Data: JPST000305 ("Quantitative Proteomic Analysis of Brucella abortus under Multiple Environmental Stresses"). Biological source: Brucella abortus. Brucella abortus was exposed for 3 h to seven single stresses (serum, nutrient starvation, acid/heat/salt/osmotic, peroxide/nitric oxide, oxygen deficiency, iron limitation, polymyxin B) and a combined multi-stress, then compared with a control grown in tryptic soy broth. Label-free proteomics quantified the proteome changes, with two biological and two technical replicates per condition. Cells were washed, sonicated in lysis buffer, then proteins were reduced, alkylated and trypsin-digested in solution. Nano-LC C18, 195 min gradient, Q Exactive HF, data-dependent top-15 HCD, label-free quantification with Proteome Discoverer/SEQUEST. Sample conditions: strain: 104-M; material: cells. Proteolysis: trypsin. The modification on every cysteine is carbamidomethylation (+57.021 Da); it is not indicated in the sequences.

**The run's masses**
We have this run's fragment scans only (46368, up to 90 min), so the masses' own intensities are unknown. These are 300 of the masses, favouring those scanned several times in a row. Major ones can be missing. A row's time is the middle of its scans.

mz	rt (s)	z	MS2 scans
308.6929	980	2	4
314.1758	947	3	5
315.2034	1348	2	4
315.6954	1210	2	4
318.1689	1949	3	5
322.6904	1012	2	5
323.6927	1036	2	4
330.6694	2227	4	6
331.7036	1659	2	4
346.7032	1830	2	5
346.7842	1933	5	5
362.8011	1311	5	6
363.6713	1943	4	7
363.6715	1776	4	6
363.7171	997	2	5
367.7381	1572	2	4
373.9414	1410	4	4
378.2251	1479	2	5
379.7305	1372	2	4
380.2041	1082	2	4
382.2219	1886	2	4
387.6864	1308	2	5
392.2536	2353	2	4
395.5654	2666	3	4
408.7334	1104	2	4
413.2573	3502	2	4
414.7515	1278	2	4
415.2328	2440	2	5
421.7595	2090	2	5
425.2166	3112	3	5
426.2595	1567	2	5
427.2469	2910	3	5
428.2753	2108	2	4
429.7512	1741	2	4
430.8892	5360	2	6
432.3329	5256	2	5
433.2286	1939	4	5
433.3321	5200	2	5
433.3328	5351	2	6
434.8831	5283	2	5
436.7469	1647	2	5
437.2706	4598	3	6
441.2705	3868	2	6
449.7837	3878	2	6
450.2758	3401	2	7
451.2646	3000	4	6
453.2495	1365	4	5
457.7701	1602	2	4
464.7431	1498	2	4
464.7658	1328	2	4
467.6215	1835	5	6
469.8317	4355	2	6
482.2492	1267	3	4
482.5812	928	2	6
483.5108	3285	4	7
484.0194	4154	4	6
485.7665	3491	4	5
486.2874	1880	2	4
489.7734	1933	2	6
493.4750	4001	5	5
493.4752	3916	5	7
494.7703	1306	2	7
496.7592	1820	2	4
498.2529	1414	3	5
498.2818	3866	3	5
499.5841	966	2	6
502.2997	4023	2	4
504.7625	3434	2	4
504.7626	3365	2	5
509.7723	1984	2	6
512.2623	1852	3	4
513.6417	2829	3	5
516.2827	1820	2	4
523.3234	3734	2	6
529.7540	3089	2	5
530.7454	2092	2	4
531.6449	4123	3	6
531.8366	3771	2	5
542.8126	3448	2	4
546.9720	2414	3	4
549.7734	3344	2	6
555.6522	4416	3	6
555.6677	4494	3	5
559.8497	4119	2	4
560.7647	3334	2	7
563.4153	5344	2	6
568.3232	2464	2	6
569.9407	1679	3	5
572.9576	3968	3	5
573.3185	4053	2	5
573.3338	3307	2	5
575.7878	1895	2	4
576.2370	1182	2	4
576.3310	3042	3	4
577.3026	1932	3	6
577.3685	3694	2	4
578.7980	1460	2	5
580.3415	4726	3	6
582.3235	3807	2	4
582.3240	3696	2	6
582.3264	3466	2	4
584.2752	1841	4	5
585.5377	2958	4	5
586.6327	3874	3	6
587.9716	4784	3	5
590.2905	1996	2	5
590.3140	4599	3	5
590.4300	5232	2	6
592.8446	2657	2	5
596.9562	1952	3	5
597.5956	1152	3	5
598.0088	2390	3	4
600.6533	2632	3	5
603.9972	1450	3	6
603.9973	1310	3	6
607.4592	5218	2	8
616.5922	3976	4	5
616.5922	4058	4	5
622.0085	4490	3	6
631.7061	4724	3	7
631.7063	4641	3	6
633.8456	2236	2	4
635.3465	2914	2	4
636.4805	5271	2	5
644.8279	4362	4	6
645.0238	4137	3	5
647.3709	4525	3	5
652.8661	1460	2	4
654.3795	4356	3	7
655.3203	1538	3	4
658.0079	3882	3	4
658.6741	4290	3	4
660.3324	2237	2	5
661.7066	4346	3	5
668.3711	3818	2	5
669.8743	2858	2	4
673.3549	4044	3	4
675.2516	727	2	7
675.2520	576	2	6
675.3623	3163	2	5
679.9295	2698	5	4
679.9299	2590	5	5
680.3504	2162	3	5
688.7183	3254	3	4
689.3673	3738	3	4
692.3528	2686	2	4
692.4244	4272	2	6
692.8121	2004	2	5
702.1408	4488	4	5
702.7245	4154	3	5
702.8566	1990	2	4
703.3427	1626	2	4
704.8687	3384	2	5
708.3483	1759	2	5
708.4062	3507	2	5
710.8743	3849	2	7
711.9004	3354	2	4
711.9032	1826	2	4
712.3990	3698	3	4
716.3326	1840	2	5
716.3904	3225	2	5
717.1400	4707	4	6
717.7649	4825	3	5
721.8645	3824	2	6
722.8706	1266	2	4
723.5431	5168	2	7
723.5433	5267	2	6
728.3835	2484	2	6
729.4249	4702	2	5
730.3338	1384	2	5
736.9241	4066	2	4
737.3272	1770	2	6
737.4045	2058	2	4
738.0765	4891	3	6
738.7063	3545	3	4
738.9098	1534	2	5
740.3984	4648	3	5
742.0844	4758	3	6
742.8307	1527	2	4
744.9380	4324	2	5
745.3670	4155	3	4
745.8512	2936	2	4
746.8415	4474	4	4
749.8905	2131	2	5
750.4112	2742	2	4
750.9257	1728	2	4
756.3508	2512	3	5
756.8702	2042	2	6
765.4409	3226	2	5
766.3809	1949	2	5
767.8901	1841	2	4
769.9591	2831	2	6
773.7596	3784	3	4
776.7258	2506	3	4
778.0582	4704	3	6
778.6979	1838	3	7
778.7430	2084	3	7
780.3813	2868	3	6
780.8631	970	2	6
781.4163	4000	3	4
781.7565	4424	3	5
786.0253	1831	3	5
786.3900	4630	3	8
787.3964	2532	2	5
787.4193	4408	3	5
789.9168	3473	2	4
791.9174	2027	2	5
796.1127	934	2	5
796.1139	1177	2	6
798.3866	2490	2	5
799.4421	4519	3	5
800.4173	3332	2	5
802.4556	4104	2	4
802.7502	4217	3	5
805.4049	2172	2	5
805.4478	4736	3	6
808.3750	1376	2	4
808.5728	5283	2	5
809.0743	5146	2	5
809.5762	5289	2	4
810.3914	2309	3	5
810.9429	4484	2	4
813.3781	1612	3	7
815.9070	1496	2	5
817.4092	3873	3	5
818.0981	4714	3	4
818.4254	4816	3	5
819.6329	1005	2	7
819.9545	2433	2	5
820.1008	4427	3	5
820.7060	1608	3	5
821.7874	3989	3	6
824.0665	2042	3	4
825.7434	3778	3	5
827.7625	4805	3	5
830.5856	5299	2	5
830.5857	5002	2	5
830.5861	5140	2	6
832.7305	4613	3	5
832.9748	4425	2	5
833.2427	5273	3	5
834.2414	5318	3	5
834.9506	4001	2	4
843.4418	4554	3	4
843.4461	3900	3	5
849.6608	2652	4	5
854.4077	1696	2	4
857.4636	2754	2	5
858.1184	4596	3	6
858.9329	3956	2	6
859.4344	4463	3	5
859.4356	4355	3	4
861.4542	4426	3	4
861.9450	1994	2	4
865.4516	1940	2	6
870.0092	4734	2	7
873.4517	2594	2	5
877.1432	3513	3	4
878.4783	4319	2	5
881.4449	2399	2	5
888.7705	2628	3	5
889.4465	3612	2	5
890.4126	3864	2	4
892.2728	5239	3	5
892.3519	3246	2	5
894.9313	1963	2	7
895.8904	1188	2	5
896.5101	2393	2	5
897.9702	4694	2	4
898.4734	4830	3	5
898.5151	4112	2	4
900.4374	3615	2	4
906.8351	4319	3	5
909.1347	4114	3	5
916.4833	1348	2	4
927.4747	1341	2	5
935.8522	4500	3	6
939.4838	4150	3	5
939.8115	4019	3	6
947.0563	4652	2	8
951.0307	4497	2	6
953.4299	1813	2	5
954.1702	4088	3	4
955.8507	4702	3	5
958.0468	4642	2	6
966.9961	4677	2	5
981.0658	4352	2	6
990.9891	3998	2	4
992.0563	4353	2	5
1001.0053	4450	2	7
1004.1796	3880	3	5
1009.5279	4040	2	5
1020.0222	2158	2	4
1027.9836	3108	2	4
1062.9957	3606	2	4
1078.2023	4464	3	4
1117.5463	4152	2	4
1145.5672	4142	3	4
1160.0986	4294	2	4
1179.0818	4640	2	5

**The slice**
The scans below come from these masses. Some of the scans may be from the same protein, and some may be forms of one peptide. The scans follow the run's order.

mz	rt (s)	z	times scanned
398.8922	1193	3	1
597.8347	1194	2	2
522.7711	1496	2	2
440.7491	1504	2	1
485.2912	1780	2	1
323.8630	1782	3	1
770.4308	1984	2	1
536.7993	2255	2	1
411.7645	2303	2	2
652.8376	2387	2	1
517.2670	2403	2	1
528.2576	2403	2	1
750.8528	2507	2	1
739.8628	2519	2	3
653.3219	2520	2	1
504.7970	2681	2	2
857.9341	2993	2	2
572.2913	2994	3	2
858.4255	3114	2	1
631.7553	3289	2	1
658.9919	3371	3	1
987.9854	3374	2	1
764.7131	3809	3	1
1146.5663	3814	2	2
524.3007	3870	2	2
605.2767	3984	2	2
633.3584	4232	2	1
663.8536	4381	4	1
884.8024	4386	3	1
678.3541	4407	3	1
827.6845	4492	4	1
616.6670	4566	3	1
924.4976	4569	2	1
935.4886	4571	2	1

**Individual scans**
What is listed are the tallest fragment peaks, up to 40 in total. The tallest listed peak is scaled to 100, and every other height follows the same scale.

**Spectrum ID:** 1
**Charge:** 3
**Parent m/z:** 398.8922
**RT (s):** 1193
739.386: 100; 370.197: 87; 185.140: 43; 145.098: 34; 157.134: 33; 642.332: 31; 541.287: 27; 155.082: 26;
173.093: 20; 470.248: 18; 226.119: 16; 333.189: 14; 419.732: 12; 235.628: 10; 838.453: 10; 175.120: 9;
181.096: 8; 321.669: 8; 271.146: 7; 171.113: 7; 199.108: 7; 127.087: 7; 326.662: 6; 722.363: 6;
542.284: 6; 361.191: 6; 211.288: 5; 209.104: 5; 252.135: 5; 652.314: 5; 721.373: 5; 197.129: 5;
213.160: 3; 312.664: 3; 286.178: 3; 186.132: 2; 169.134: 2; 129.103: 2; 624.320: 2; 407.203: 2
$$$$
Proposed peptide: ATAIVPTAHASR
Confidence in the match: secure
Close rivals: none in contention
Fragment matches: 145.098 [a2]; 155.082 [b2-H2O]; 169.134 [internal-VP-CO]; 171.113 [internal-PT-CO]; 173.093 [b2]; 175.120 [y1]; 181.096 [internal-PT-H2O]; 197.129 [internal-VP]; 199.108 [internal-PT]; 209.104 [internal-AH]; 213.160 [internal-IV]; 226.119 [b3-H2O]; 235.628 [y4(2+)]; 271.146 [y5(2+)]; 286.178 [internal-TAI]; 312.664 [y6-H2O(2+)]; 321.669 [y6(2+)]; 333.189 [y3]; 361.191 [y7-H2O(2+)]; 370.197 [y7(2+)]; 407.203 [internal-PTAH]; 419.732 [y8(2+)]; 470.248 [y4]; 541.287 [y5]; 624.320 [y6-H2O]; 642.332 [y6]; 721.373 [y7-H2O]; 722.363 [y7-NH3]; 739.386 [y7]; 838.453 [y8]

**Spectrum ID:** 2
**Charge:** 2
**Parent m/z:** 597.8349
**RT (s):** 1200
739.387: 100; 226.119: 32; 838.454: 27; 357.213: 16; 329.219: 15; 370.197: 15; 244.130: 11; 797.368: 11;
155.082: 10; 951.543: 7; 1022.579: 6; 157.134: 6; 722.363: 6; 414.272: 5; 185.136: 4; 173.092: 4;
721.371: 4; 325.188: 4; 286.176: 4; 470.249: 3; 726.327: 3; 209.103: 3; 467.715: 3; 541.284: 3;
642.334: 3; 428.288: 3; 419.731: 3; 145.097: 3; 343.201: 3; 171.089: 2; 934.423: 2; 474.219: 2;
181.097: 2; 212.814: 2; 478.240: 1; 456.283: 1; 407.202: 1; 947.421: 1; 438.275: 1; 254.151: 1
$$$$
The same neutral mass as scan 1, in a different charge state and at about the same time. The peaks in common include scan 1's b2, y4, y5, y6, y7, y7(2+), y8 and y8(2+).
Proposed peptide: ATAIVPTAHASR
Confidence in the match: secure
Close rivals: none in contention
Fragment matches: 145.097 [a2]; 155.082 [b2-H2O]; 173.092 [b2]; 209.103 [internal-AH]; 226.119 [b3-H2O]; 244.130 [b3]; 286.176 [internal-TAI]; 329.219 [a4]; 357.213 [b4]; 370.197 [y7(2+)]; 407.202 [internal-PTAH]; 419.731 [y8(2+)]; 428.288 [a5]; 438.275 [b5-H2O]; 456.283 [b5]; 470.249 [y4]; 478.240 [internal-PTAHA]; 541.284 [y5]; 642.334 [y6]; 721.371 [y7-H2O]; 722.363 [y7-NH3]; 739.387 [y7]; 838.454 [y8]; 951.543 [y9]; 1022.579 [y10]

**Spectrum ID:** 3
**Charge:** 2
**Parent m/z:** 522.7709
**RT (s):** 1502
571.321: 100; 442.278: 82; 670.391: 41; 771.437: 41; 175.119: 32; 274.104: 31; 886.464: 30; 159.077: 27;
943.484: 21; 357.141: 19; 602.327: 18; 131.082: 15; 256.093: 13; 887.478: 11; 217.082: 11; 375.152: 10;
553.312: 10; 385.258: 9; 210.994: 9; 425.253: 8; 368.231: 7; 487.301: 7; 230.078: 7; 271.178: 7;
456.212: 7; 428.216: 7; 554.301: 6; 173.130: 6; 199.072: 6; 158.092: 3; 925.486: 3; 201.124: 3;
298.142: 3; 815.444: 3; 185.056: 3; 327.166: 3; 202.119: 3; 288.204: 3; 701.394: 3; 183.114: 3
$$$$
Proposed peptide: TGDTVEGPIR
Confidence in the match: secure
Close rivals: none in contention
Fragment matches: 131.082 [a2]; 158.092 [y1-NH3]; 159.077 [b2]; 173.130 [internal-TV-CO]; 175.119 [y1]; 183.114 [internal-TV-H2O]; 199.072 [internal-DT-H2O]; 201.124 [internal-TV]; 217.082 [internal-DT]; 256.093 [b3-H2O]; 271.178 [y2-NH3]; 274.104 [b3]; 288.204 [y2]; 357.141 [b4-H2O]; 368.231 [y3-NH3]; 375.152 [b4]; 385.258 [y3]; 425.253 [y4-NH3]; 442.278 [y4]; 456.212 [b5-H2O]; 553.312 [y5-H2O]; 571.321 [y5]; 670.391 [y6]; 771.437 [y7]; 886.464 [y8]; 943.484 [y9]

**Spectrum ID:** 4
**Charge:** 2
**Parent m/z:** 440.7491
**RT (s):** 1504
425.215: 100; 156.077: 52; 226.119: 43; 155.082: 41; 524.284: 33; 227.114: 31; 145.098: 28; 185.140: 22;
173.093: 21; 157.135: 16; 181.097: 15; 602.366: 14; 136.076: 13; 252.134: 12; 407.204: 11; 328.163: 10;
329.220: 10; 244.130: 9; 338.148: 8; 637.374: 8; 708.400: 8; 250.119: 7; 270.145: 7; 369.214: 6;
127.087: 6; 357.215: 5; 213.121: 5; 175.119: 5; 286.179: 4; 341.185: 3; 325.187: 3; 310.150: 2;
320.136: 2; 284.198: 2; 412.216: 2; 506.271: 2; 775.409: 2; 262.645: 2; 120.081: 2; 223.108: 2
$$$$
Relative to scan 1, this peptide measures about 314.17 Da lighter. Shared peaks include scan 1's b2. Shifted by that mass: scan 1's y4 to 156.077 (y1 here), y5 to 227.114 (y2 here), y6 to 328.163 (y3 here), y7 to 425.215 (y4 here), y8 to 524.284 (y5 here).
Proposed peptide: ATAIVPTAH
Confidence in the match: secure
Close rivals: none in contention
Fragment matches: 145.098 [a2]; 155.082 [b2-H2O]; 156.077 [y1]; 173.093 [b2]; 226.119 [b3-H2O]; 227.114 [y2]; 244.130 [b3]; 252.134 [internal-PTA-H2O]; 262.645 [y5(2+)]; 270.145 [internal-PTA]; 284.198 [internal-AIV]; 286.179 [internal-TAI]; 310.150 [y3-H2O]; 328.163 [y3]; 329.220 [a4]; 357.215 [b4]; 369.214 [internal-VPTA]; 407.204 [y4-H2O]; 425.215 [y4]; 506.271 [y5-H2O]; 524.284 [y5]; 637.374 [y6]; 708.400 [y7]

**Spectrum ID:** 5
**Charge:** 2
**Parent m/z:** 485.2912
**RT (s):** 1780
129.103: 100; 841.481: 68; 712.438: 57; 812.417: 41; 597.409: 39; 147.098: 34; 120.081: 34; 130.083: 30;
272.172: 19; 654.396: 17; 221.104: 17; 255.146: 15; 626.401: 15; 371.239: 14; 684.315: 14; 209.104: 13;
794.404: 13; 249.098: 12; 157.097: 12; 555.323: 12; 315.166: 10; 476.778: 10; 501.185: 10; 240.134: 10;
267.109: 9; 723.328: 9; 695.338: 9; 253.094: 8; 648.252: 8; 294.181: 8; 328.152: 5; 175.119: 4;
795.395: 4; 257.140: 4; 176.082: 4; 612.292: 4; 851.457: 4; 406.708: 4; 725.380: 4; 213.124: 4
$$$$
Proposed peptide: KEDLLVPR
Confidence in the match: secure
Close rivals: none in contention
Fragment matches: 175.119 [y1]; 240.134 [b2-H2O]; 255.146 [y2-NH3]; 272.172 [y2]; 371.239 [y3]; 476.778 [parent-NH3(2+)]; 597.409 [y5]; 712.438 [y6]; 841.481 [y7]

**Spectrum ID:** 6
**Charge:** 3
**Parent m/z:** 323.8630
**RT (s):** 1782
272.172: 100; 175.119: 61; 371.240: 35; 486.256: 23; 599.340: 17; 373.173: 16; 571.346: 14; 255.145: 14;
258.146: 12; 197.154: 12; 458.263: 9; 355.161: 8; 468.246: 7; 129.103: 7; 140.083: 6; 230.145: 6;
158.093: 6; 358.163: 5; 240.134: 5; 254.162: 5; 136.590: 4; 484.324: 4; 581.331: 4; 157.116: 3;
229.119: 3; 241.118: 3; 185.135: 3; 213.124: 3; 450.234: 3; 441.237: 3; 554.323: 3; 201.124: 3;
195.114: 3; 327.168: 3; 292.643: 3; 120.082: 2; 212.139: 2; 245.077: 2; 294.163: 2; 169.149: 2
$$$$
The same neutral mass as scan 5, in a different charge state and at about the same time. Shared peaks include that scan's y1, y2 and y3.
Proposed peptide: KEDLLVPR
Confidence in the match: secure
Close rivals: none in contention
Fragment matches: 136.590 [y2(2+)]; 158.093 [y1-NH3]; 175.119 [y1]; 201.124 [internal-DL-CO]; 229.119 [internal-DL]; 240.134 [b2-H2O]; 241.118 [b2-NH3]; 245.077 [internal-ED]; 254.162 [y2-H2O]; 255.145 [y2-NH3]; 258.146 [b2]; 272.172 [y2]; 355.161 [b3-H2O]; 358.163 [internal-EDL]; 371.240 [y3]; 373.173 [b3]; 458.263 [a4]; 468.246 [b4-H2O]; 484.324 [y4]; 486.256 [b4]; 571.346 [a5]; 581.331 [b5-H2O]; 599.340 [b5]

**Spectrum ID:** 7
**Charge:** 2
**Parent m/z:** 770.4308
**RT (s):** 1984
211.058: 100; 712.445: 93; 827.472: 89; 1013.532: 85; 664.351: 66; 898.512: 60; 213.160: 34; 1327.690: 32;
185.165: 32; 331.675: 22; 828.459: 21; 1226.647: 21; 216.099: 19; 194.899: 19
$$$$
Proposed peptide: VLTGGVDAN(deam)ALQRPK
Confidence in the match: probable
Close rivals: none in contention
Fragment matches: 185.165 [a2]; 213.160 [b2]; 216.099 [internal-TGG]; 664.351 [y13(2+)]; 712.445 [y6]; 827.472 [y7]; 898.512 [y8]; 1013.532 [y9]; 1226.647 [y12]; 1327.690 [y13]

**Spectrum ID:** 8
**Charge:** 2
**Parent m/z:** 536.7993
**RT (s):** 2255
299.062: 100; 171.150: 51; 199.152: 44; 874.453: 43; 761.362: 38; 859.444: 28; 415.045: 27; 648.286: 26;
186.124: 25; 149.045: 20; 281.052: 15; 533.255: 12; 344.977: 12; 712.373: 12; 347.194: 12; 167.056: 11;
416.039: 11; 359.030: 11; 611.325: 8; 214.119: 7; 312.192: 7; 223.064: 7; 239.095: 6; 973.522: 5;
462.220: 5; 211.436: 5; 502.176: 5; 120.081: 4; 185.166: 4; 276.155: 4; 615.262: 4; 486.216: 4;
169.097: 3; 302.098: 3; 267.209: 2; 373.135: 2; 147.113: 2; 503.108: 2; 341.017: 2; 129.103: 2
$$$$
Proposed peptide: VVILDADAEK
Confidence in the match: secure
Close rivals: none in contention
Fragment matches: 129.103 [y1-H2O]; 147.113 [y1]; 171.150 [a2]; 276.155 [y2]; 302.098 [internal-DAD]; 347.194 [y3]; 373.135 [internal-DADA]; 462.220 [y4]; 533.255 [y5]; 648.286 [y6]; 761.362 [y7]; 874.453 [y8]; 973.522 [y9]

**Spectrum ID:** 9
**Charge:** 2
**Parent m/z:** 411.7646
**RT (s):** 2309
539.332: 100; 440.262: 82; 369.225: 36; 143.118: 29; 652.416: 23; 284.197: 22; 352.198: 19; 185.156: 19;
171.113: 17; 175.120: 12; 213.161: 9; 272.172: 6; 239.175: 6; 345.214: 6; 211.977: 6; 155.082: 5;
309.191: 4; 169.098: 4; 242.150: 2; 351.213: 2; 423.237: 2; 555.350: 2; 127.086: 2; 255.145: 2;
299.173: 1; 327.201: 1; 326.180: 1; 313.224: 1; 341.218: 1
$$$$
Proposed peptide: GLIVAPPR
Confidence in the match: secure
Close rivals: none in contention
Fragment matches: 143.118 [a2]; 169.098 [internal-AP]; 171.113 [b2]; 175.120 [y1]; 213.161 [internal-IV]; 255.145 [y2-NH3]; 272.172 [y2]; 284.197 [b3]; 351.213 [y3-H2O]; 352.198 [y3-NH3]; 369.225 [y3]; 423.237 [y4-NH3]; 440.262 [y4]; 539.332 [y5]; 652.416 [y6]

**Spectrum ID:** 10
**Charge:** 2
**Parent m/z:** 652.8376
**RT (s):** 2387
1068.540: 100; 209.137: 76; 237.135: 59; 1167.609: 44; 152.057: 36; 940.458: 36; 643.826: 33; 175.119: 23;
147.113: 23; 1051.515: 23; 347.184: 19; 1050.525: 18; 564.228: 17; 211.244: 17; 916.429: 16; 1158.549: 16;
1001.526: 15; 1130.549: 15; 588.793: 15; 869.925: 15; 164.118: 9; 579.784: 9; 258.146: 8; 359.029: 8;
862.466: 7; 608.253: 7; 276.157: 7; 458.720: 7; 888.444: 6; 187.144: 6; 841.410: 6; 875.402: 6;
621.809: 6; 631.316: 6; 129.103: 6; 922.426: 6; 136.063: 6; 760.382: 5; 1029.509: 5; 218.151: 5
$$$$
Proposed peptide: HVQVAEMVIEK and a sodium ion in place of a proton (+21.982 Da), position not fixed by the fragments
Confidence in the match: probable
Close rivals: none in contention
Fragment matches: 129.103 [y1-H2O]; 147.113 [y1]; 209.137 [a2]; 237.135 [b2]; 258.146 [y2-H2O]; 276.157 [y2]; 347.184 [b3-H2O]; 458.720 [b8(2+)]; 579.784 [b10(2+)]; 643.826 [parent-H2O(2+)]; 841.410 [y7]; 888.444 [a8]; 916.429 [b8]; 1001.526 [a9]; 1029.509 [b9]; 1050.525 [y9-H2O]; 1051.515 [y9-NH3]; 1068.540 [y9]; 1158.549 [b10]; 1167.609 [y10]

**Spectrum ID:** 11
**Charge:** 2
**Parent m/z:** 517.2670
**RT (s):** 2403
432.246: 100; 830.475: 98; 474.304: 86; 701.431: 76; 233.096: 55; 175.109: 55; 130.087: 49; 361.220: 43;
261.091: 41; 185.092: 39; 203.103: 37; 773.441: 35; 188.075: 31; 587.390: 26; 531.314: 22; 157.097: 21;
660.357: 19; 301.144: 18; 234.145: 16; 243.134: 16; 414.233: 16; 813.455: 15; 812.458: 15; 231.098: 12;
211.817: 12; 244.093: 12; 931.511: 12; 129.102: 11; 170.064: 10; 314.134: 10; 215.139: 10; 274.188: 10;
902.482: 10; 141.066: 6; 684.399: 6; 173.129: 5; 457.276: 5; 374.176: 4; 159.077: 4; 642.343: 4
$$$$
Proposed peptide: MELEVPTSK
Confidence in the match: secure
Close rivals: none in contention
Fragment matches: 129.102 [y1-H2O]; 130.087 [y1-NH3]; 233.096 [a2]; 234.145 [y2]; 261.091 [b2]; 374.176 [b3]; 414.233 [y4-H2O]; 432.246 [y4]; 531.314 [y5]; 642.343 [y6-H2O]; 660.357 [y6]; 773.441 [y7]; 902.482 [y8]
Further peaks fit a co-eluting peptide: TTENILSVR, charge 2, m/z 516.79; its peaks: 203.103 [b2]; 274.188 [y2]; 361.220 [y3]; 474.304 [y4]; 587.390 [y5]; 701.431 [y6]; 830.475 [y7]

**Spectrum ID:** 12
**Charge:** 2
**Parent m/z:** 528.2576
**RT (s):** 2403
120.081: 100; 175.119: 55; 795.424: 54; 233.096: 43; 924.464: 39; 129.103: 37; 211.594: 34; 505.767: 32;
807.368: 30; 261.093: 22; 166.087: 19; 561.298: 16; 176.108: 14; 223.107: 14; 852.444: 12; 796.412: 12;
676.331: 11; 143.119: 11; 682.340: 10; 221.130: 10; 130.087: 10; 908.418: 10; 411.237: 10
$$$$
Proposed peptide: MELEVPTSK plus a sodium ion in place of a proton (+21.982 Da), site not determined
Confidence in the match: uncertain
Close rivals: none in contention
Fragment matches: 129.103 [y1-H2O]; 130.087 [y1-NH3]; 233.096 [a2]; 261.093 [b2]; 682.340 [y6]; 795.424 [y7]; 924.464 [y8]

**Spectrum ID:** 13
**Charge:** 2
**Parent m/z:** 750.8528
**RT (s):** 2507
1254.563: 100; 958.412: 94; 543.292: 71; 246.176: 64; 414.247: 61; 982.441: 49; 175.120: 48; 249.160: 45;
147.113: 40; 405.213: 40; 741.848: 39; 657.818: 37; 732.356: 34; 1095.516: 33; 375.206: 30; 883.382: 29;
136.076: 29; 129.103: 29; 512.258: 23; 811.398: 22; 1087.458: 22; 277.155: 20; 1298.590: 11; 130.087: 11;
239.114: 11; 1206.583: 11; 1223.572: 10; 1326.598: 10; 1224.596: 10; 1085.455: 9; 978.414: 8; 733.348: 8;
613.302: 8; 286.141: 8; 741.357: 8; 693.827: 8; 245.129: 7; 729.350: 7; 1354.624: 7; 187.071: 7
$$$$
Proposed peptide: not identified

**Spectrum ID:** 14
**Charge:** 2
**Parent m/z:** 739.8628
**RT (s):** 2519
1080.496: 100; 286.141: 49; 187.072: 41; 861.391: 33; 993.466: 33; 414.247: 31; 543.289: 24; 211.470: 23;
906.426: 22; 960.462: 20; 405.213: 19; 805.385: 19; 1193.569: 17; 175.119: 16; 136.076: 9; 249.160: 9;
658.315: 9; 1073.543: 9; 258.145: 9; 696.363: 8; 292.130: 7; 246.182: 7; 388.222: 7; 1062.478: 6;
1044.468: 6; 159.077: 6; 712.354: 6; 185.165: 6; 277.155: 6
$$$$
Proposed peptide: GEVISSTFDEPAAR
Confidence in the match: secure
Close rivals: none in contention
Fragment matches: 159.077 [a2]; 175.119 [y1]; 187.072 [b2]; 258.145 [a3]; 286.141 [b3]; 414.247 [y4]; 543.289 [y5]; 658.315 [y6]; 805.385 [y7]; 906.426 [y8]; 993.466 [y9]; 1062.478 [y10-H2O]; 1080.496 [y10]; 1193.569 [y11]

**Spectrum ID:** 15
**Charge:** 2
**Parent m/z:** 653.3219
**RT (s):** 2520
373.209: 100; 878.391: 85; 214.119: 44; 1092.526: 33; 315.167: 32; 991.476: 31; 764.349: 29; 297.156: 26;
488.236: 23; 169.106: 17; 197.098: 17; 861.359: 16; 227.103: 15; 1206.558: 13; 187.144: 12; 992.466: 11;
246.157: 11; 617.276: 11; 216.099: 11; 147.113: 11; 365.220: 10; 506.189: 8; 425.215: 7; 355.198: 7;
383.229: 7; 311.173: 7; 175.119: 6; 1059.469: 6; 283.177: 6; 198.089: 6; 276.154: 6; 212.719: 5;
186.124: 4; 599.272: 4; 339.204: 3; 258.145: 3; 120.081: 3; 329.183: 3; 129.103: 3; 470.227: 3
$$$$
Proposed peptide: VNTINFEDPEK
Confidence in the match: secure
Close rivals: none in contention
Fragment matches: 120.081 [Imm-F]; 129.103 [y1-H2O]; 147.113 [y1]; 186.124 [a2]; 198.089 [internal-NT-H2O]; 214.119 [b2]; 216.099 [internal-NT]; 227.103 [internal-PE]; 258.145 [y2-H2O]; 276.154 [y2]; 297.156 [b3-H2O]; 311.173 [internal-NTI-H2O]; 315.167 [b3]; 329.183 [internal-NTI]; 355.198 [y3-H2O]; 373.209 [y3]; 470.227 [y4-H2O]; 488.236 [y4]; 506.189 [internal-NFED]; 599.272 [y5-H2O]; 617.276 [y5]; 764.349 [y6]; 861.359 [y7-NH3]; 878.391 [y7]; 991.476 [y8]; 1092.526 [y9]; 1206.558 [y10]

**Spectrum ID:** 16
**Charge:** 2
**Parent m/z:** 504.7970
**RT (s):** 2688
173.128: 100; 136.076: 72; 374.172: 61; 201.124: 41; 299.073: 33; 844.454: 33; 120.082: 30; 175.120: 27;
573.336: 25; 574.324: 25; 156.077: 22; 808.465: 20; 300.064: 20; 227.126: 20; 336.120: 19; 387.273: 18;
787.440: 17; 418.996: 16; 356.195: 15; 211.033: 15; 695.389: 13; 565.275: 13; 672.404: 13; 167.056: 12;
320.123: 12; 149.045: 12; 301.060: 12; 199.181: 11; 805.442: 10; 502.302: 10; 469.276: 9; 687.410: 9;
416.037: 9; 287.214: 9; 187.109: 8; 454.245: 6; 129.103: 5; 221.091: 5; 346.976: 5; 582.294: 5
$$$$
Proposed peptide: TVLLQNIAH
Confidence in the match: secure
Close rivals: none in contention
Fragment matches: 156.077 [y1]; 173.128 [a2]; 201.124 [b2]; 356.195 [internal-LQN]; 454.245 [y4]; 469.276 [internal-LLQN]; 565.275 [y5-NH3]; 582.294 [y5]; 695.389 [y6]; 808.465 [y7]

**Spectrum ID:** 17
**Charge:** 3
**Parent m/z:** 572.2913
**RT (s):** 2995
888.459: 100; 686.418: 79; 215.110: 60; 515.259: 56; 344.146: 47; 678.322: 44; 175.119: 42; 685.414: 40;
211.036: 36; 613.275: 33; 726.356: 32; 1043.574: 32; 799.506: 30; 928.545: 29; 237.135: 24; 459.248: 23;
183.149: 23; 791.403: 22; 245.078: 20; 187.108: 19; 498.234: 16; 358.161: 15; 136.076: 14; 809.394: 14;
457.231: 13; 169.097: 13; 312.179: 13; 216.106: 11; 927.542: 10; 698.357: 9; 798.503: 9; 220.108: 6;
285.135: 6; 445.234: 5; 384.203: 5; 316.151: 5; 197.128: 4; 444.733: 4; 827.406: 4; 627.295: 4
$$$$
Proposed peptide: VHFDNLTPLYPNER
Confidence in the match: secure
Close rivals: none in contention
Fragment matches: 136.076 [Imm-Y]; 175.119 [y1]; 237.135 [b2]; 285.135 [internal-HF]; 384.203 [b3]; 444.733 [y7(2+)]; 498.234 [y4-NH3]; 515.259 [y4]; 613.275 [b5]; 678.322 [y5]; 726.356 [b6]; 791.403 [y6]; 809.394 [b7-H2O]; 827.406 [b7]; 888.459 [y7]
Further peaks fit a co-eluting peptide: VDEIILFHR, charge 2, m/z 571.32; its peaks: 312.179 [y2]; 344.146 [b3]; 457.231 [b4]; 459.248 [y3]; 685.414 [y5]; 798.503 [y6]; 927.542 [y7]

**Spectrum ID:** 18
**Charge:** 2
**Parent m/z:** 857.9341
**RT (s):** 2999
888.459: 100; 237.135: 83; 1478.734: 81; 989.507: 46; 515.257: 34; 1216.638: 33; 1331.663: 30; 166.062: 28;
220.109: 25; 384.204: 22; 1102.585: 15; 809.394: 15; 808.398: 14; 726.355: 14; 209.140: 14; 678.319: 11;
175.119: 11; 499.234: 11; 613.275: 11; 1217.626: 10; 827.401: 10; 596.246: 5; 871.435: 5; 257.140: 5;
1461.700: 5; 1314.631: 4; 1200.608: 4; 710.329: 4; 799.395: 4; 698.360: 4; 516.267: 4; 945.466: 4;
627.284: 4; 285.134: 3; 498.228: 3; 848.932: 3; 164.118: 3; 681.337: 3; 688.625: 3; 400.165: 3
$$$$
Same neutral mass as scan 17, at another charge and at about the same time. The peaks in common include scan 17's b3, b5, b6, b7, y1, y4, y5 and y7.
Proposed peptide: VHFDNLTPLYPNER
Confidence in the match: secure
Close rivals: none in contention
Fragment matches: 175.119 [y1]; 209.140 [a2]; 237.135 [b2]; 257.140 [internal-HF-CO]; 285.134 [internal-HF]; 384.204 [b3]; 400.165 [internal-HFD]; 498.228 [y4-NH3]; 499.234 [b4]; 515.257 [y4]; 596.246 [b5-NH3]; 613.275 [b5]; 678.319 [y5]; 698.360 [a6]; 726.355 [b6]; 799.395 [y13-H2O(2+)]; 808.398 [y13(2+)]; 809.394 [b7-H2O]; 827.401 [b7]; 848.932 [parent-H2O(2+)]; 871.435 [y7-NH3]; 888.459 [y7]; 989.507 [y8]; 1102.585 [y9]; 1200.608 [b10]; 1216.638 [y10]; 1314.631 [y11-NH3]; 1331.663 [y11]; 1461.700 [y12-NH3]; 1478.734 [y12]

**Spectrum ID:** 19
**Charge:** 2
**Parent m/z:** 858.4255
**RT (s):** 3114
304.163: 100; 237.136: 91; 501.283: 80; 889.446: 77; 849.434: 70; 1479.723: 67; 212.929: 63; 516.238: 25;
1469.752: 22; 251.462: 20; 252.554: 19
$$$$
Against scan 18, this peptide measures about 0.98 Da heavier. The peaks in common include that scan's b2. Moved by the same mass: that scan's y7 to 889.446, y12 to 1479.723.
Proposed peptide: VHFDNLTPLYPN(deam)ER
Confidence in the match: probable
Close rivals: none in contention
Fragment matches: 237.136 [b2]; 304.163 [y2]; 889.446 [y7]; 1479.723 [y12]

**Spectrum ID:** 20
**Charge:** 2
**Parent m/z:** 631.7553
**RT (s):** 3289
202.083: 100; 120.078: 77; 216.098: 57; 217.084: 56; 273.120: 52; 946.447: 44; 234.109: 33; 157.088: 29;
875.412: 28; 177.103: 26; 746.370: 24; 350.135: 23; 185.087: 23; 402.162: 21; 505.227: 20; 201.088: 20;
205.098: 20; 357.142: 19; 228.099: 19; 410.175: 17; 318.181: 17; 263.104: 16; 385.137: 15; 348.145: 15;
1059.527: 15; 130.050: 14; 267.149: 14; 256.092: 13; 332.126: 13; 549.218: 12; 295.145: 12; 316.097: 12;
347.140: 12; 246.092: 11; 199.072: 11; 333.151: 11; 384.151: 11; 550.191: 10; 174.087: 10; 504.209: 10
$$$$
Proposed peptide: SNAEFFDSMNT
Confidence in the match: probable
Close rivals: none in contention
Fragment matches: 174.087 [a2]; 201.088 [internal-AE]; 202.083 [b2]; 216.098 [y2-H2O]; 217.084 [y2-NH3]; 234.109 [y2]; 246.092 [internal-MN]; 256.092 [b3-NH3]; 263.104 [internal-FD]; 267.149 [internal-FF-CO]; 273.120 [b3]; 295.145 [internal-FF]; 332.126 [internal-FDS-H2O]; 347.140 [y3-H2O]; 350.135 [internal-FDS]; 384.151 [b4-H2O]; 385.137 [b4-NH3]; 402.162 [b4]; 550.191 [y5-NH3]

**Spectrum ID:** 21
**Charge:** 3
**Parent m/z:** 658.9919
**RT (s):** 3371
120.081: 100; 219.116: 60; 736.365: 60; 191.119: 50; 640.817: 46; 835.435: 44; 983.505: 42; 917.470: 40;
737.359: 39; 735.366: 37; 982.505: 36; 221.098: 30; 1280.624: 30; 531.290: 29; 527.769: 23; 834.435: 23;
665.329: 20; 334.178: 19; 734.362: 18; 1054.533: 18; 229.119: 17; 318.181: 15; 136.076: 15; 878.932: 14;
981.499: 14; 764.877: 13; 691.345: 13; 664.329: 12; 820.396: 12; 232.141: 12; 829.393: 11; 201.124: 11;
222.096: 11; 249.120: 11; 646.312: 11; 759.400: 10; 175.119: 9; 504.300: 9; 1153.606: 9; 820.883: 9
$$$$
Proposed peptide: FAVEFTPEHGTIDLGEGR
Confidence in the match: secure
Close rivals: none in contention
Fragment matches: 120.081 [Imm-F]; 175.119 [y1]; 191.119 [a2]; 201.124 [internal-VE-CO]; 219.116 [b2]; 229.119 [internal-VE]; 232.141 [y2]; 318.181 [b3]; 527.769 [y10(2+)]; 531.290 [y5]; 640.817 [y12(2+)]; 646.312 [y6]; 665.329 [b12(2+)]; 691.345 [y13(2+)]; 759.400 [y7]; 764.877 [y14(2+)]; 820.396 [y15-H2O(2+)]; 820.883 [y15-NH3(2+)]; 829.393 [y15(2+)]; 878.932 [y16(2+)]; 917.470 [y9]; 1054.533 [y10]; 1280.624 [y12]

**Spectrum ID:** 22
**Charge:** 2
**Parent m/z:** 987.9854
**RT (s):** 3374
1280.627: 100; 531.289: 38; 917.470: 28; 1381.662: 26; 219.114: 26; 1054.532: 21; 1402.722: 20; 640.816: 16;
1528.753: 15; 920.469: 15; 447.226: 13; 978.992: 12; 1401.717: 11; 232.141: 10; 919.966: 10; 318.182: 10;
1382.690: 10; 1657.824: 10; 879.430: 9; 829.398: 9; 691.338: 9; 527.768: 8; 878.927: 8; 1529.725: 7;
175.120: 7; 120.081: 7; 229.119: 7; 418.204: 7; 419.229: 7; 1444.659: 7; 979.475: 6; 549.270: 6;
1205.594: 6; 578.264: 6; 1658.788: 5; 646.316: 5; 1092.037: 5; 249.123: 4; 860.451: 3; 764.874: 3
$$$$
The same neutral mass as scan 21, in a different charge state and at about the same time. Recurring here: that scan's y10, y10(2+), y12, y12(2+), y13(2+), y14(2+), y15(2+) and y16(2+).
Proposed peptide: FAVEFTPEHGTIDLGEGR
Confidence in the match: secure
Close rivals: none in contention
Fragment matches: 120.081 [Imm-F]; 175.120 [y1]; 219.114 [b2]; 229.119 [internal-VE]; 232.141 [y2]; 249.123 [internal-FT]; 318.182 [b3]; 418.204 [y4]; 419.229 [a4]; 447.226 [b4]; 527.768 [y10(2+)]; 531.289 [y5]; 640.816 [y12(2+)]; 646.316 [y6]; 691.338 [y13(2+)]; 764.874 [y14(2+)]; 829.398 [y15(2+)]; 860.451 [y8]; 878.927 [y16(2+)]; 879.430 [y16(2+) isotope]; 917.470 [y9]; 978.992 [parent-H2O(2+)]; 979.475 [parent-NH3(2+)]; 1054.532 [y10]; 1280.627 [y12]; 1381.662 [y13]; 1444.659 [b13]; 1528.753 [y14]

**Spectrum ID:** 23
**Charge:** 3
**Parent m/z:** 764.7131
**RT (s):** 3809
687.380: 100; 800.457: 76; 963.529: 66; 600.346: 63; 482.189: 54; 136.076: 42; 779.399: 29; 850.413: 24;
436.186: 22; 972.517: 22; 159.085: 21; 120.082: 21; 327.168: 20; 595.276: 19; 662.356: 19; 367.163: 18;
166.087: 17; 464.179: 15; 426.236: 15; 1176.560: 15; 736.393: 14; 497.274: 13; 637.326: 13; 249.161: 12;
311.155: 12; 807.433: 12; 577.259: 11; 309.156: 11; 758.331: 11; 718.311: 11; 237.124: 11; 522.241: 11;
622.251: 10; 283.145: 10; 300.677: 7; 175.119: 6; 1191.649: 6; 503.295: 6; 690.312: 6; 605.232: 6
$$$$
Proposed peptide: SADANYLPGPDDIYISPSQLR
Confidence in the match: probable
Close rivals: none in contention
Fragment matches: 136.076 [Imm-Y]; 175.119 [y1]; 300.677 [y5(2+)]; 367.163 [internal-PGPD]; 426.236 [internal-PSQL]; 464.179 [internal-DANY]; 482.189 [internal-PGPDD]; 503.295 [y4]; 595.276 [internal-PGPDDI]; 600.346 [y5]; 605.232 [b6-NH3]; 622.251 [b6]; 687.380 [y6]; 718.311 [b7-NH3]; 779.399 [y14(2+)]; 800.457 [y7]; 963.529 [y8]; 1191.649 [y10]

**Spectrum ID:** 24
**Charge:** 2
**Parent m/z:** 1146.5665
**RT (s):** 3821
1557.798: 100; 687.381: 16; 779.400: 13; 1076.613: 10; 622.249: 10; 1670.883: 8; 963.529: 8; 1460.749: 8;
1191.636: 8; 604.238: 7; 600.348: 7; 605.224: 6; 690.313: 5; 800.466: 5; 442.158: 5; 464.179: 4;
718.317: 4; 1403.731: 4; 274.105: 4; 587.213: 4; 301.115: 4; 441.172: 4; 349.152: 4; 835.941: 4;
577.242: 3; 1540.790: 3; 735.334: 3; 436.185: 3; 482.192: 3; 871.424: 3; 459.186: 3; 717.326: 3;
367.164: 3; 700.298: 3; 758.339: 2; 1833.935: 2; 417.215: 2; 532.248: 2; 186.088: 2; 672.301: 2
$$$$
The same neutral mass as scan 23, at another charge and at about the same time. Recurring here: scan 23's b6, y5, y6, y7, y8, y10 and y14(2+).
Proposed peptide: SADANYLPGPDDIYISPSQLR
Confidence in the match: secure
Close rivals: none in contention
Fragment matches: 186.088 [internal-AN]; 274.105 [b3]; 301.115 [internal-DAN]; 349.152 [internal-ANY]; 367.164 [internal-PGPD]; 441.172 [b5-H2O]; 442.158 [b5-NH3]; 459.186 [b5]; 464.179 [internal-DANY]; 482.192 [internal-PGPDD]; 600.348 [y5]; 604.238 [b6-H2O]; 605.224 [b6-NH3]; 622.249 [b6]; 687.381 [y6]; 717.326 [b7-H2O]; 735.334 [b7]; 779.400 [y14(2+)]; 800.466 [y7]; 835.941 [y15(2+)]; 963.529 [y8]; 1076.613 [y9]; 1191.636 [y10]; 1403.731 [y12]; 1460.749 [y13]; 1557.798 [y14]; 1670.883 [y15]; 1833.935 [y16]

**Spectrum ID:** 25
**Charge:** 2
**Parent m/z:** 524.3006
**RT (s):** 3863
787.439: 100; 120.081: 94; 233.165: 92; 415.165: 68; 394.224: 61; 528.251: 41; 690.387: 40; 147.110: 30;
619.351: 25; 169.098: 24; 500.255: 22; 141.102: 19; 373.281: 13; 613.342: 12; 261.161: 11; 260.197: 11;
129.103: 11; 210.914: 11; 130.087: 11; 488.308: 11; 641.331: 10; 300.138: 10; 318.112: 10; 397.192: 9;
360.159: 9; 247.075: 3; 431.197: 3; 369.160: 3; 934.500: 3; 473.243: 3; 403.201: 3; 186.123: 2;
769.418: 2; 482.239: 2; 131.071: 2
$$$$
Proposed peptide: IFPAMDILK
Confidence in the match: secure
Close rivals: none in contention
Fragment matches: 120.081 [Imm-F]; 129.103 [y1-H2O]; 130.087 [y1-NH3]; 141.102 [internal-PA-CO]; 147.110 [y1]; 169.098 [internal-PA]; 233.165 [a2]; 247.075 [internal-MD]; 260.197 [y2]; 261.161 [b2]; 300.138 [internal-PAM]; 318.112 [internal-AMD]; 360.159 [internal-MDI]; 373.281 [y3]; 394.224 [y7(2+)]; 415.165 [internal-PAMD]; 431.197 [internal-AMDI]; 473.243 [internal-MDIL]; 488.308 [y4]; 528.251 [internal-PAMDI]; 619.351 [y5]; 641.331 [internal-PAMDIL]; 690.387 [y6]; 787.439 [y7]; 934.500 [y8]

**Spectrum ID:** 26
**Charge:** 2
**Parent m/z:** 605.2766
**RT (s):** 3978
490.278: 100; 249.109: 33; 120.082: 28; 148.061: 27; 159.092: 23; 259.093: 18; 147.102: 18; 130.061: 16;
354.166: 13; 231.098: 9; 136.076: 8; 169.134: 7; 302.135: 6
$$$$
Proposed peptide: EELAFNWATE
Confidence in the match: probable
Close rivals: none in contention
Fragment matches: 120.082 [Imm-F]; 148.061 [y1]; 159.092 [Imm-W]; 231.098 [a2]; 249.109 [y2]; 259.093 [b2]; 302.135 [y3-H2O]; 354.166 [b3-H2O]

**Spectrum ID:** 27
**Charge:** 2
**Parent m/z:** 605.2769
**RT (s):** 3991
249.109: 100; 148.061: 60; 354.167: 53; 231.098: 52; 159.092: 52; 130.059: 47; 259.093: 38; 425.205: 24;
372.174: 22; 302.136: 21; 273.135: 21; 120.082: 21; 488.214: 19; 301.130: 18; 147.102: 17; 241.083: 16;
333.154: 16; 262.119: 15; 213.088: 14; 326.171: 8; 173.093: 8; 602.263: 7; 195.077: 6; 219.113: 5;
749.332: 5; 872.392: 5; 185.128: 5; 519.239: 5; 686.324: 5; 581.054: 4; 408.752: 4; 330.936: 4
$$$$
Same precursor as scan 26 and at about the same time. Recurring here: scan 26's b2, y1 and y2.
Proposed peptide: EELAFNWATE
Confidence in the match: probable
Close rivals: none in contention
Fragment matches: 120.082 [Imm-F]; 148.061 [y1]; 159.092 [Imm-W]; 173.093 [internal-AT]; 185.128 [internal-LA]; 219.113 [internal-AF]; 231.098 [a2]; 241.083 [b2-H2O]; 249.109 [y2]; 259.093 [b2]; 262.119 [internal-FN]; 273.135 [internal-NW-CO]; 301.130 [internal-NW]; 302.136 [y3-H2O]; 333.154 [internal-AFN]; 354.167 [b3-H2O]; 372.174 [b3]; 425.205 [b4-H2O]; 488.214 [y4-H2O]; 602.263 [y5-H2O]; 686.324 [b6-H2O]; 749.332 [y6-H2O]; 872.392 [b7-H2O]

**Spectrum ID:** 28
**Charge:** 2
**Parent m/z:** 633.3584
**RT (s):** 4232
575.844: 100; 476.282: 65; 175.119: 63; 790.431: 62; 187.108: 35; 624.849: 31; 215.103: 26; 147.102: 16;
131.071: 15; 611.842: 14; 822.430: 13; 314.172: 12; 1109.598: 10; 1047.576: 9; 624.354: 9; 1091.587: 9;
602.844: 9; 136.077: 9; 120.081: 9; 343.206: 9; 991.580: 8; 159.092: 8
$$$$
Proposed peptide: DVVILLDSITR with a sodium ion in place of a proton (+21.982 Da); the site is not settled
Confidence in the match: favoured
Close rivals: none in contention
Fragment matches: 175.119 [y1]; 187.108 [a2]; 215.103 [b2]; 314.172 [b3]; 476.282 [y4]; 575.844 [y10(2+)]; 624.354 [parent-H2O(2+)]; 624.849 [parent-NH3(2+)]; 790.431 [b7]; 822.430 [y7-NH3]; 1091.587 [b10]

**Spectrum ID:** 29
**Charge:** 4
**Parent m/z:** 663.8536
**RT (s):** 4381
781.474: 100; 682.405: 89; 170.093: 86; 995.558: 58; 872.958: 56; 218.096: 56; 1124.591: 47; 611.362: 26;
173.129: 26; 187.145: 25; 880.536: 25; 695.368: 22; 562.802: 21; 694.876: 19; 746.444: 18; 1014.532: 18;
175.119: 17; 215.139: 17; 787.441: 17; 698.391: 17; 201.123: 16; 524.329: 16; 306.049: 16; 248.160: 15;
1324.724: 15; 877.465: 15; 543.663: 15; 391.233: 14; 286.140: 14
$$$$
Proposed peptide: LTATVEASQENLASLEDVVASHIVR
Confidence in the match: probable
Close rivals: none in contention
Fragment matches: 173.129 [internal-TV-CO]; 175.119 [y1]; 187.145 [a2]; 201.123 [internal-TV]; 215.139 [b2]; 391.233 [y7(2+)]; 524.329 [y4]; 562.802 [y10(2+)]; 611.362 [y5]; 682.405 [y6]; 698.391 [y13(2+)]; 781.474 [y7]; 880.536 [y8]; 995.558 [y9]; 1124.591 [y10]; 1324.724 [y12]

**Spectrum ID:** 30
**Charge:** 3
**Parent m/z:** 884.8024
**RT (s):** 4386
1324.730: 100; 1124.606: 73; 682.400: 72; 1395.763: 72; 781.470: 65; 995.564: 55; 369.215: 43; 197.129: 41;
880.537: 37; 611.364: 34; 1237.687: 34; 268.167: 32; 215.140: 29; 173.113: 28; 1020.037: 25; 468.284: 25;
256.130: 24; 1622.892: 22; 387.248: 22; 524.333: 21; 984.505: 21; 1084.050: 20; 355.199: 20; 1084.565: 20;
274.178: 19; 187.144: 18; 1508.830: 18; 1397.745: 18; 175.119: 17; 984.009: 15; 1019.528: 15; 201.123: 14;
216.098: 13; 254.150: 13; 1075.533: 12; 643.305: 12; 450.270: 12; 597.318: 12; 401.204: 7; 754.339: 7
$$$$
Same neutral mass as scan 29, at another charge and at about the same time. Recurring here: scan 29's y4, y5, y6, y7, y8, y9, y10 and y12.
Proposed peptide: LTATVEASQENLASLEDVVASHIVR
Confidence in the match: secure
Close rivals: none in contention
Fragment matches: 175.119 [y1]; 187.144 [a2]; 197.129 [b2-H2O]; 201.123 [internal-TV]; 215.140 [b2]; 216.098 [internal-SQ]; 254.150 [y4-NH3(2+)]; 268.167 [b3-H2O]; 369.215 [b4-H2O]; 401.204 [internal-ATVE]; 468.284 [b5-H2O]; 524.333 [y4]; 597.318 [b6-H2O]; 611.364 [y5]; 682.400 [y6]; 781.470 [y7]; 880.537 [y8]; 984.009 [y18(2+)]; 984.505 [y18(2+) isotope]; 995.564 [y9]; 1019.528 [y19(2+)]; 1020.037 [y19(2+) isotope]; 1075.533 [y20-NH3(2+)]; 1084.050 [y20(2+)]; 1124.606 [y10]; 1237.687 [y11]; 1324.730 [y12]; 1395.763 [y13]; 1508.830 [y14]; 1622.892 [y15]

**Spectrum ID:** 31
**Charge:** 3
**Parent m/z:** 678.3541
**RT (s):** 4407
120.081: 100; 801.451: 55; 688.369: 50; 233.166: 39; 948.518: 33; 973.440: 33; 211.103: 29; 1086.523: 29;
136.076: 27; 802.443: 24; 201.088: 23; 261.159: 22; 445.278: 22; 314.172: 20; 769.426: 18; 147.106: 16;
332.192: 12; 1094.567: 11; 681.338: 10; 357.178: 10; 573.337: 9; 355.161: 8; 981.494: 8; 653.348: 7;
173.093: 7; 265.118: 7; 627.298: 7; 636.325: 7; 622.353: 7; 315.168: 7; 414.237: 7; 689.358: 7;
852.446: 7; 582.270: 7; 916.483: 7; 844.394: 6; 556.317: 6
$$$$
Proposed peptide: AELIYTAPQEFFFTQVK selected as M+1
Confidence in the match: favoured
Close rivals: none in contention
Fragment matches: 120.081 [Imm-F]; 136.076 [Imm-Y]; 173.093 [a2]; 201.088 [b2]; 314.172 [b3]; 355.161 [internal-PQE]; 622.353 [y5]; 769.426 [y6]; 916.483 [y7]

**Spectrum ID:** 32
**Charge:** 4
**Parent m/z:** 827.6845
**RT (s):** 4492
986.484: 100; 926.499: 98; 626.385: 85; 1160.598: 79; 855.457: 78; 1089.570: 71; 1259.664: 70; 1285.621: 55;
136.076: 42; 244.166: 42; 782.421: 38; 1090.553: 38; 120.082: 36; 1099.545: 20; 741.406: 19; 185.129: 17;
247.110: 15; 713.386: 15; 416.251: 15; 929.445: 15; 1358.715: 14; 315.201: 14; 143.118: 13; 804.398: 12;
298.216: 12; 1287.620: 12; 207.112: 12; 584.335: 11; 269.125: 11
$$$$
Proposed peptide: no peptide assigned

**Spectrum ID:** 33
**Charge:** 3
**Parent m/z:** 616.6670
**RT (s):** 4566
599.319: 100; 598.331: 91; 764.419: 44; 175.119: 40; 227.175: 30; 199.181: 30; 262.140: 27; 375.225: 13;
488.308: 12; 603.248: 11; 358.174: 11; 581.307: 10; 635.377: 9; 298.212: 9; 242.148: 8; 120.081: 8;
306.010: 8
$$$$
Proposed peptide: ILAPMGTTDAIEFLIDK
Confidence in the match: probable
Close rivals: none in contention
Fragment matches: 120.081 [Imm-F]; 199.181 [a2]; 227.175 [b2]; 262.140 [y2]; 298.212 [b3]; 375.225 [y3]; 488.308 [y4]; 603.248 [internal-PMGTTD]; 635.377 [y5]; 764.419 [y6]

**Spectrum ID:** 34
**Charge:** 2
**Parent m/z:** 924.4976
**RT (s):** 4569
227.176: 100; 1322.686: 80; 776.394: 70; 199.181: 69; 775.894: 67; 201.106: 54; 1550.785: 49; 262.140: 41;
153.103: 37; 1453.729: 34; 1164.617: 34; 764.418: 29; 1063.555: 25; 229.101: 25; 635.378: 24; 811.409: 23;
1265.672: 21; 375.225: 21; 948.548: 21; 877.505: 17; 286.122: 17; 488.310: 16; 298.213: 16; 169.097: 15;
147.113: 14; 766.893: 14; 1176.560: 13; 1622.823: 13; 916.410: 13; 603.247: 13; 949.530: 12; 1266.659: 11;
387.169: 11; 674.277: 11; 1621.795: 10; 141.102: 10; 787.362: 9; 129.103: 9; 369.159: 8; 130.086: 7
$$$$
Same neutral mass as scan 33, in a different charge state and at about the same time. Recurring here: scan 33's b2, b3, y2, y3, y4, y5 and y6.
Proposed peptide: ILAPMGTTDAIEFLIDK
Confidence in the match: secure
Close rivals: none in contention
Fragment matches: 129.103 [y1-H2O]; 130.086 [y1-NH3]; 141.102 [internal-AP-CO]; 147.113 [y1]; 169.097 [internal-AP]; 199.181 [a2]; 201.106 [internal-PM-CO]; 227.176 [b2]; 229.101 [internal-PM]; 262.140 [y2]; 286.122 [internal-PMG]; 298.213 [b3]; 375.225 [y3]; 387.169 [internal-PMGT]; 488.310 [y4]; 603.247 [internal-PMGTTD]; 635.378 [y5]; 764.418 [y6]; 766.893 [y14-H2O(2+)]; 775.894 [y14(2+)]; 776.394 [y14(2+) isotope]; 811.409 [y15(2+)]; 877.505 [y7]; 948.548 [y8]; 1164.617 [y10]; 1265.672 [y11]; 1322.686 [y12]; 1453.729 [y13]; 1550.785 [y14]

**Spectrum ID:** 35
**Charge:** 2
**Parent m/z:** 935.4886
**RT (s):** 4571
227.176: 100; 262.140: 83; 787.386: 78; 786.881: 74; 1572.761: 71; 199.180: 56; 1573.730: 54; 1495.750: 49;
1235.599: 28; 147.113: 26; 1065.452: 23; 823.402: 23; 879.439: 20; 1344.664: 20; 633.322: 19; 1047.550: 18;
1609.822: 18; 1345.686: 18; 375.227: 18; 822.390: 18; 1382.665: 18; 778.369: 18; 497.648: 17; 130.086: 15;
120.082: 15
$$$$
Compared with scan 34, this peptide measures about 21.98 Da heavier. The peaks in common include that scan's b2, y1, y2 and y3. Moved by the same mass, divided by the ion's charge: scan 34's y12 to 1344.664, y14 to 1572.761, y14(2+) to 786.881.
Proposed peptide: ILAPMGTTDAIEFLIDK with a sodium ion in place of a proton (+21.982 Da); the site is not settled
Confidence in the match: probable
Close rivals: none in contention
Fragment matches: 120.082 [Imm-F]; 130.086 [y1-NH3]; 147.113 [y1]; 199.180 [a2]; 227.176 [b2]; 262.140 [y2]; 375.227 [y3]; 778.369 [y14-NH3(2+)]; 786.881 [y14(2+)]; 787.386 [y14(2+) isotope]; 1235.599 [b12]; 1344.664 [y12]; 1382.665 [b13]; 1495.750 [b14]; 1572.761 [y14]

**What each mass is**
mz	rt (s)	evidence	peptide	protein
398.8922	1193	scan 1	ATAIVPTAHASR	DUF2218 domain-containing protein (Q57CL8)
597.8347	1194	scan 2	ATAIVPTAHASR	DUF2218 domain-containing protein (Q57CL8)
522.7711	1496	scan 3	TGDTVEGPIR	rho
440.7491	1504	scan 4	ATAIVPTAH	DUF2218 domain-containing protein (Q57CL8)
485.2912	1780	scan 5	KEDLLVPR	rho
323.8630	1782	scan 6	KEDLLVPR	rho
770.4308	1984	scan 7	VLTGGVDAN(deam)ALQRPK	rho
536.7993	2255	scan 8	VVILDADAEK	DUF2218 domain-containing protein (Q57CL8)
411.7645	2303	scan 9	GLIVAPPR	rho
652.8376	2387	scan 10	HVQVAEMVIEK plus a sodium ion in place of a proton (+21.982 Da), site not determined	rho
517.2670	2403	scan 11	MELEVPTSK	rho
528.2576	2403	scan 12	MELEVPTSK + a sodium ion in place of a proton (+21.982 Da) (site open) (only a guess)	rho, if the peptide is right
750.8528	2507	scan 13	not assigned	-
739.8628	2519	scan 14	GEVISSTFDEPAAR	rho
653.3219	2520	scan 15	VNTINFEDPEK	rho
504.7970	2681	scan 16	TVLLQNIAH	rho
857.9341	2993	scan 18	VHFDNLTPLYPNER	rho
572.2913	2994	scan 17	VHFDNLTPLYPNER	rho
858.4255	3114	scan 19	VHFDNLTPLYPN(deam)ER	rho
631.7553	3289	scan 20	SNAEFFDSMNT	rho
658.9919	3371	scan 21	FAVEFTPEHGTIDLGEGR	DUF2218 domain-containing protein (Q57CL8)
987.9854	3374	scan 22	FAVEFTPEHGTIDLGEGR	DUF2218 domain-containing protein (Q57CL8)
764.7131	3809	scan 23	SADANYLPGPDDIYISPSQLR	rho
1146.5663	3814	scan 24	SADANYLPGPDDIYISPSQLR	rho
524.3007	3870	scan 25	IFPAMDILK	rho
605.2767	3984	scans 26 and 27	EELAFNWATE	DUF2218 domain-containing protein (Q57CL8)
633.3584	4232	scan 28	DVVILLDSITR plus a sodium ion in place of a proton (+21.982 Da), site not determined (uncertain)	rho, if the peptide is right
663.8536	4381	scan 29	LTATVEASQENLASLEDVVASHIVR	DUF2218 domain-containing protein (Q57CL8)
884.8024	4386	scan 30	LTATVEASQENLASLEDVVASHIVR	DUF2218 domain-containing protein (Q57CL8)
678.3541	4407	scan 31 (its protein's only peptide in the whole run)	AELIYTAPQEFFFTQVK selected as M+1 (uncertain)	tatC, if the peptide is right (rests on one peptide)
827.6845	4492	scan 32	not assigned	-
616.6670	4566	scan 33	ILAPMGTTDAIEFLIDK	rho
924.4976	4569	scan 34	ILAPMGTTDAIEFLIDK	rho
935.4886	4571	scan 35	ILAPMGTTDAIEFLIDK + a sodium ion in place of a proton (+21.982 Da) (site open)	rho

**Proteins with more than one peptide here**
- Scans 1, 2, 4, 8, 21, 22, 26, 27, 29 and 30: 6 peptides of DUF2218 domain-containing protein (BruAb1_1279, Q57CL8). These scans cover residues 4-15, 28-80 and 85-94 of its 94 residues.
- Scans 3, 5, 6, 7, 9, 10, 11, 14, 15, 16, 17, 18, 19, 20, 23, 24, 25, 33, 34 and 35: 14 peptides of Transcription termination factor Rho (rho, Q57AJ4). These scans cover residues 70-90, 96-105, 119-129, 134-147, 150-158, 177-184, 188-196, 228-252, 287-301, 357-365, 370-377, 389-405 and 411-421 of its 421 residues. Scans 12 and 28 may belong here too.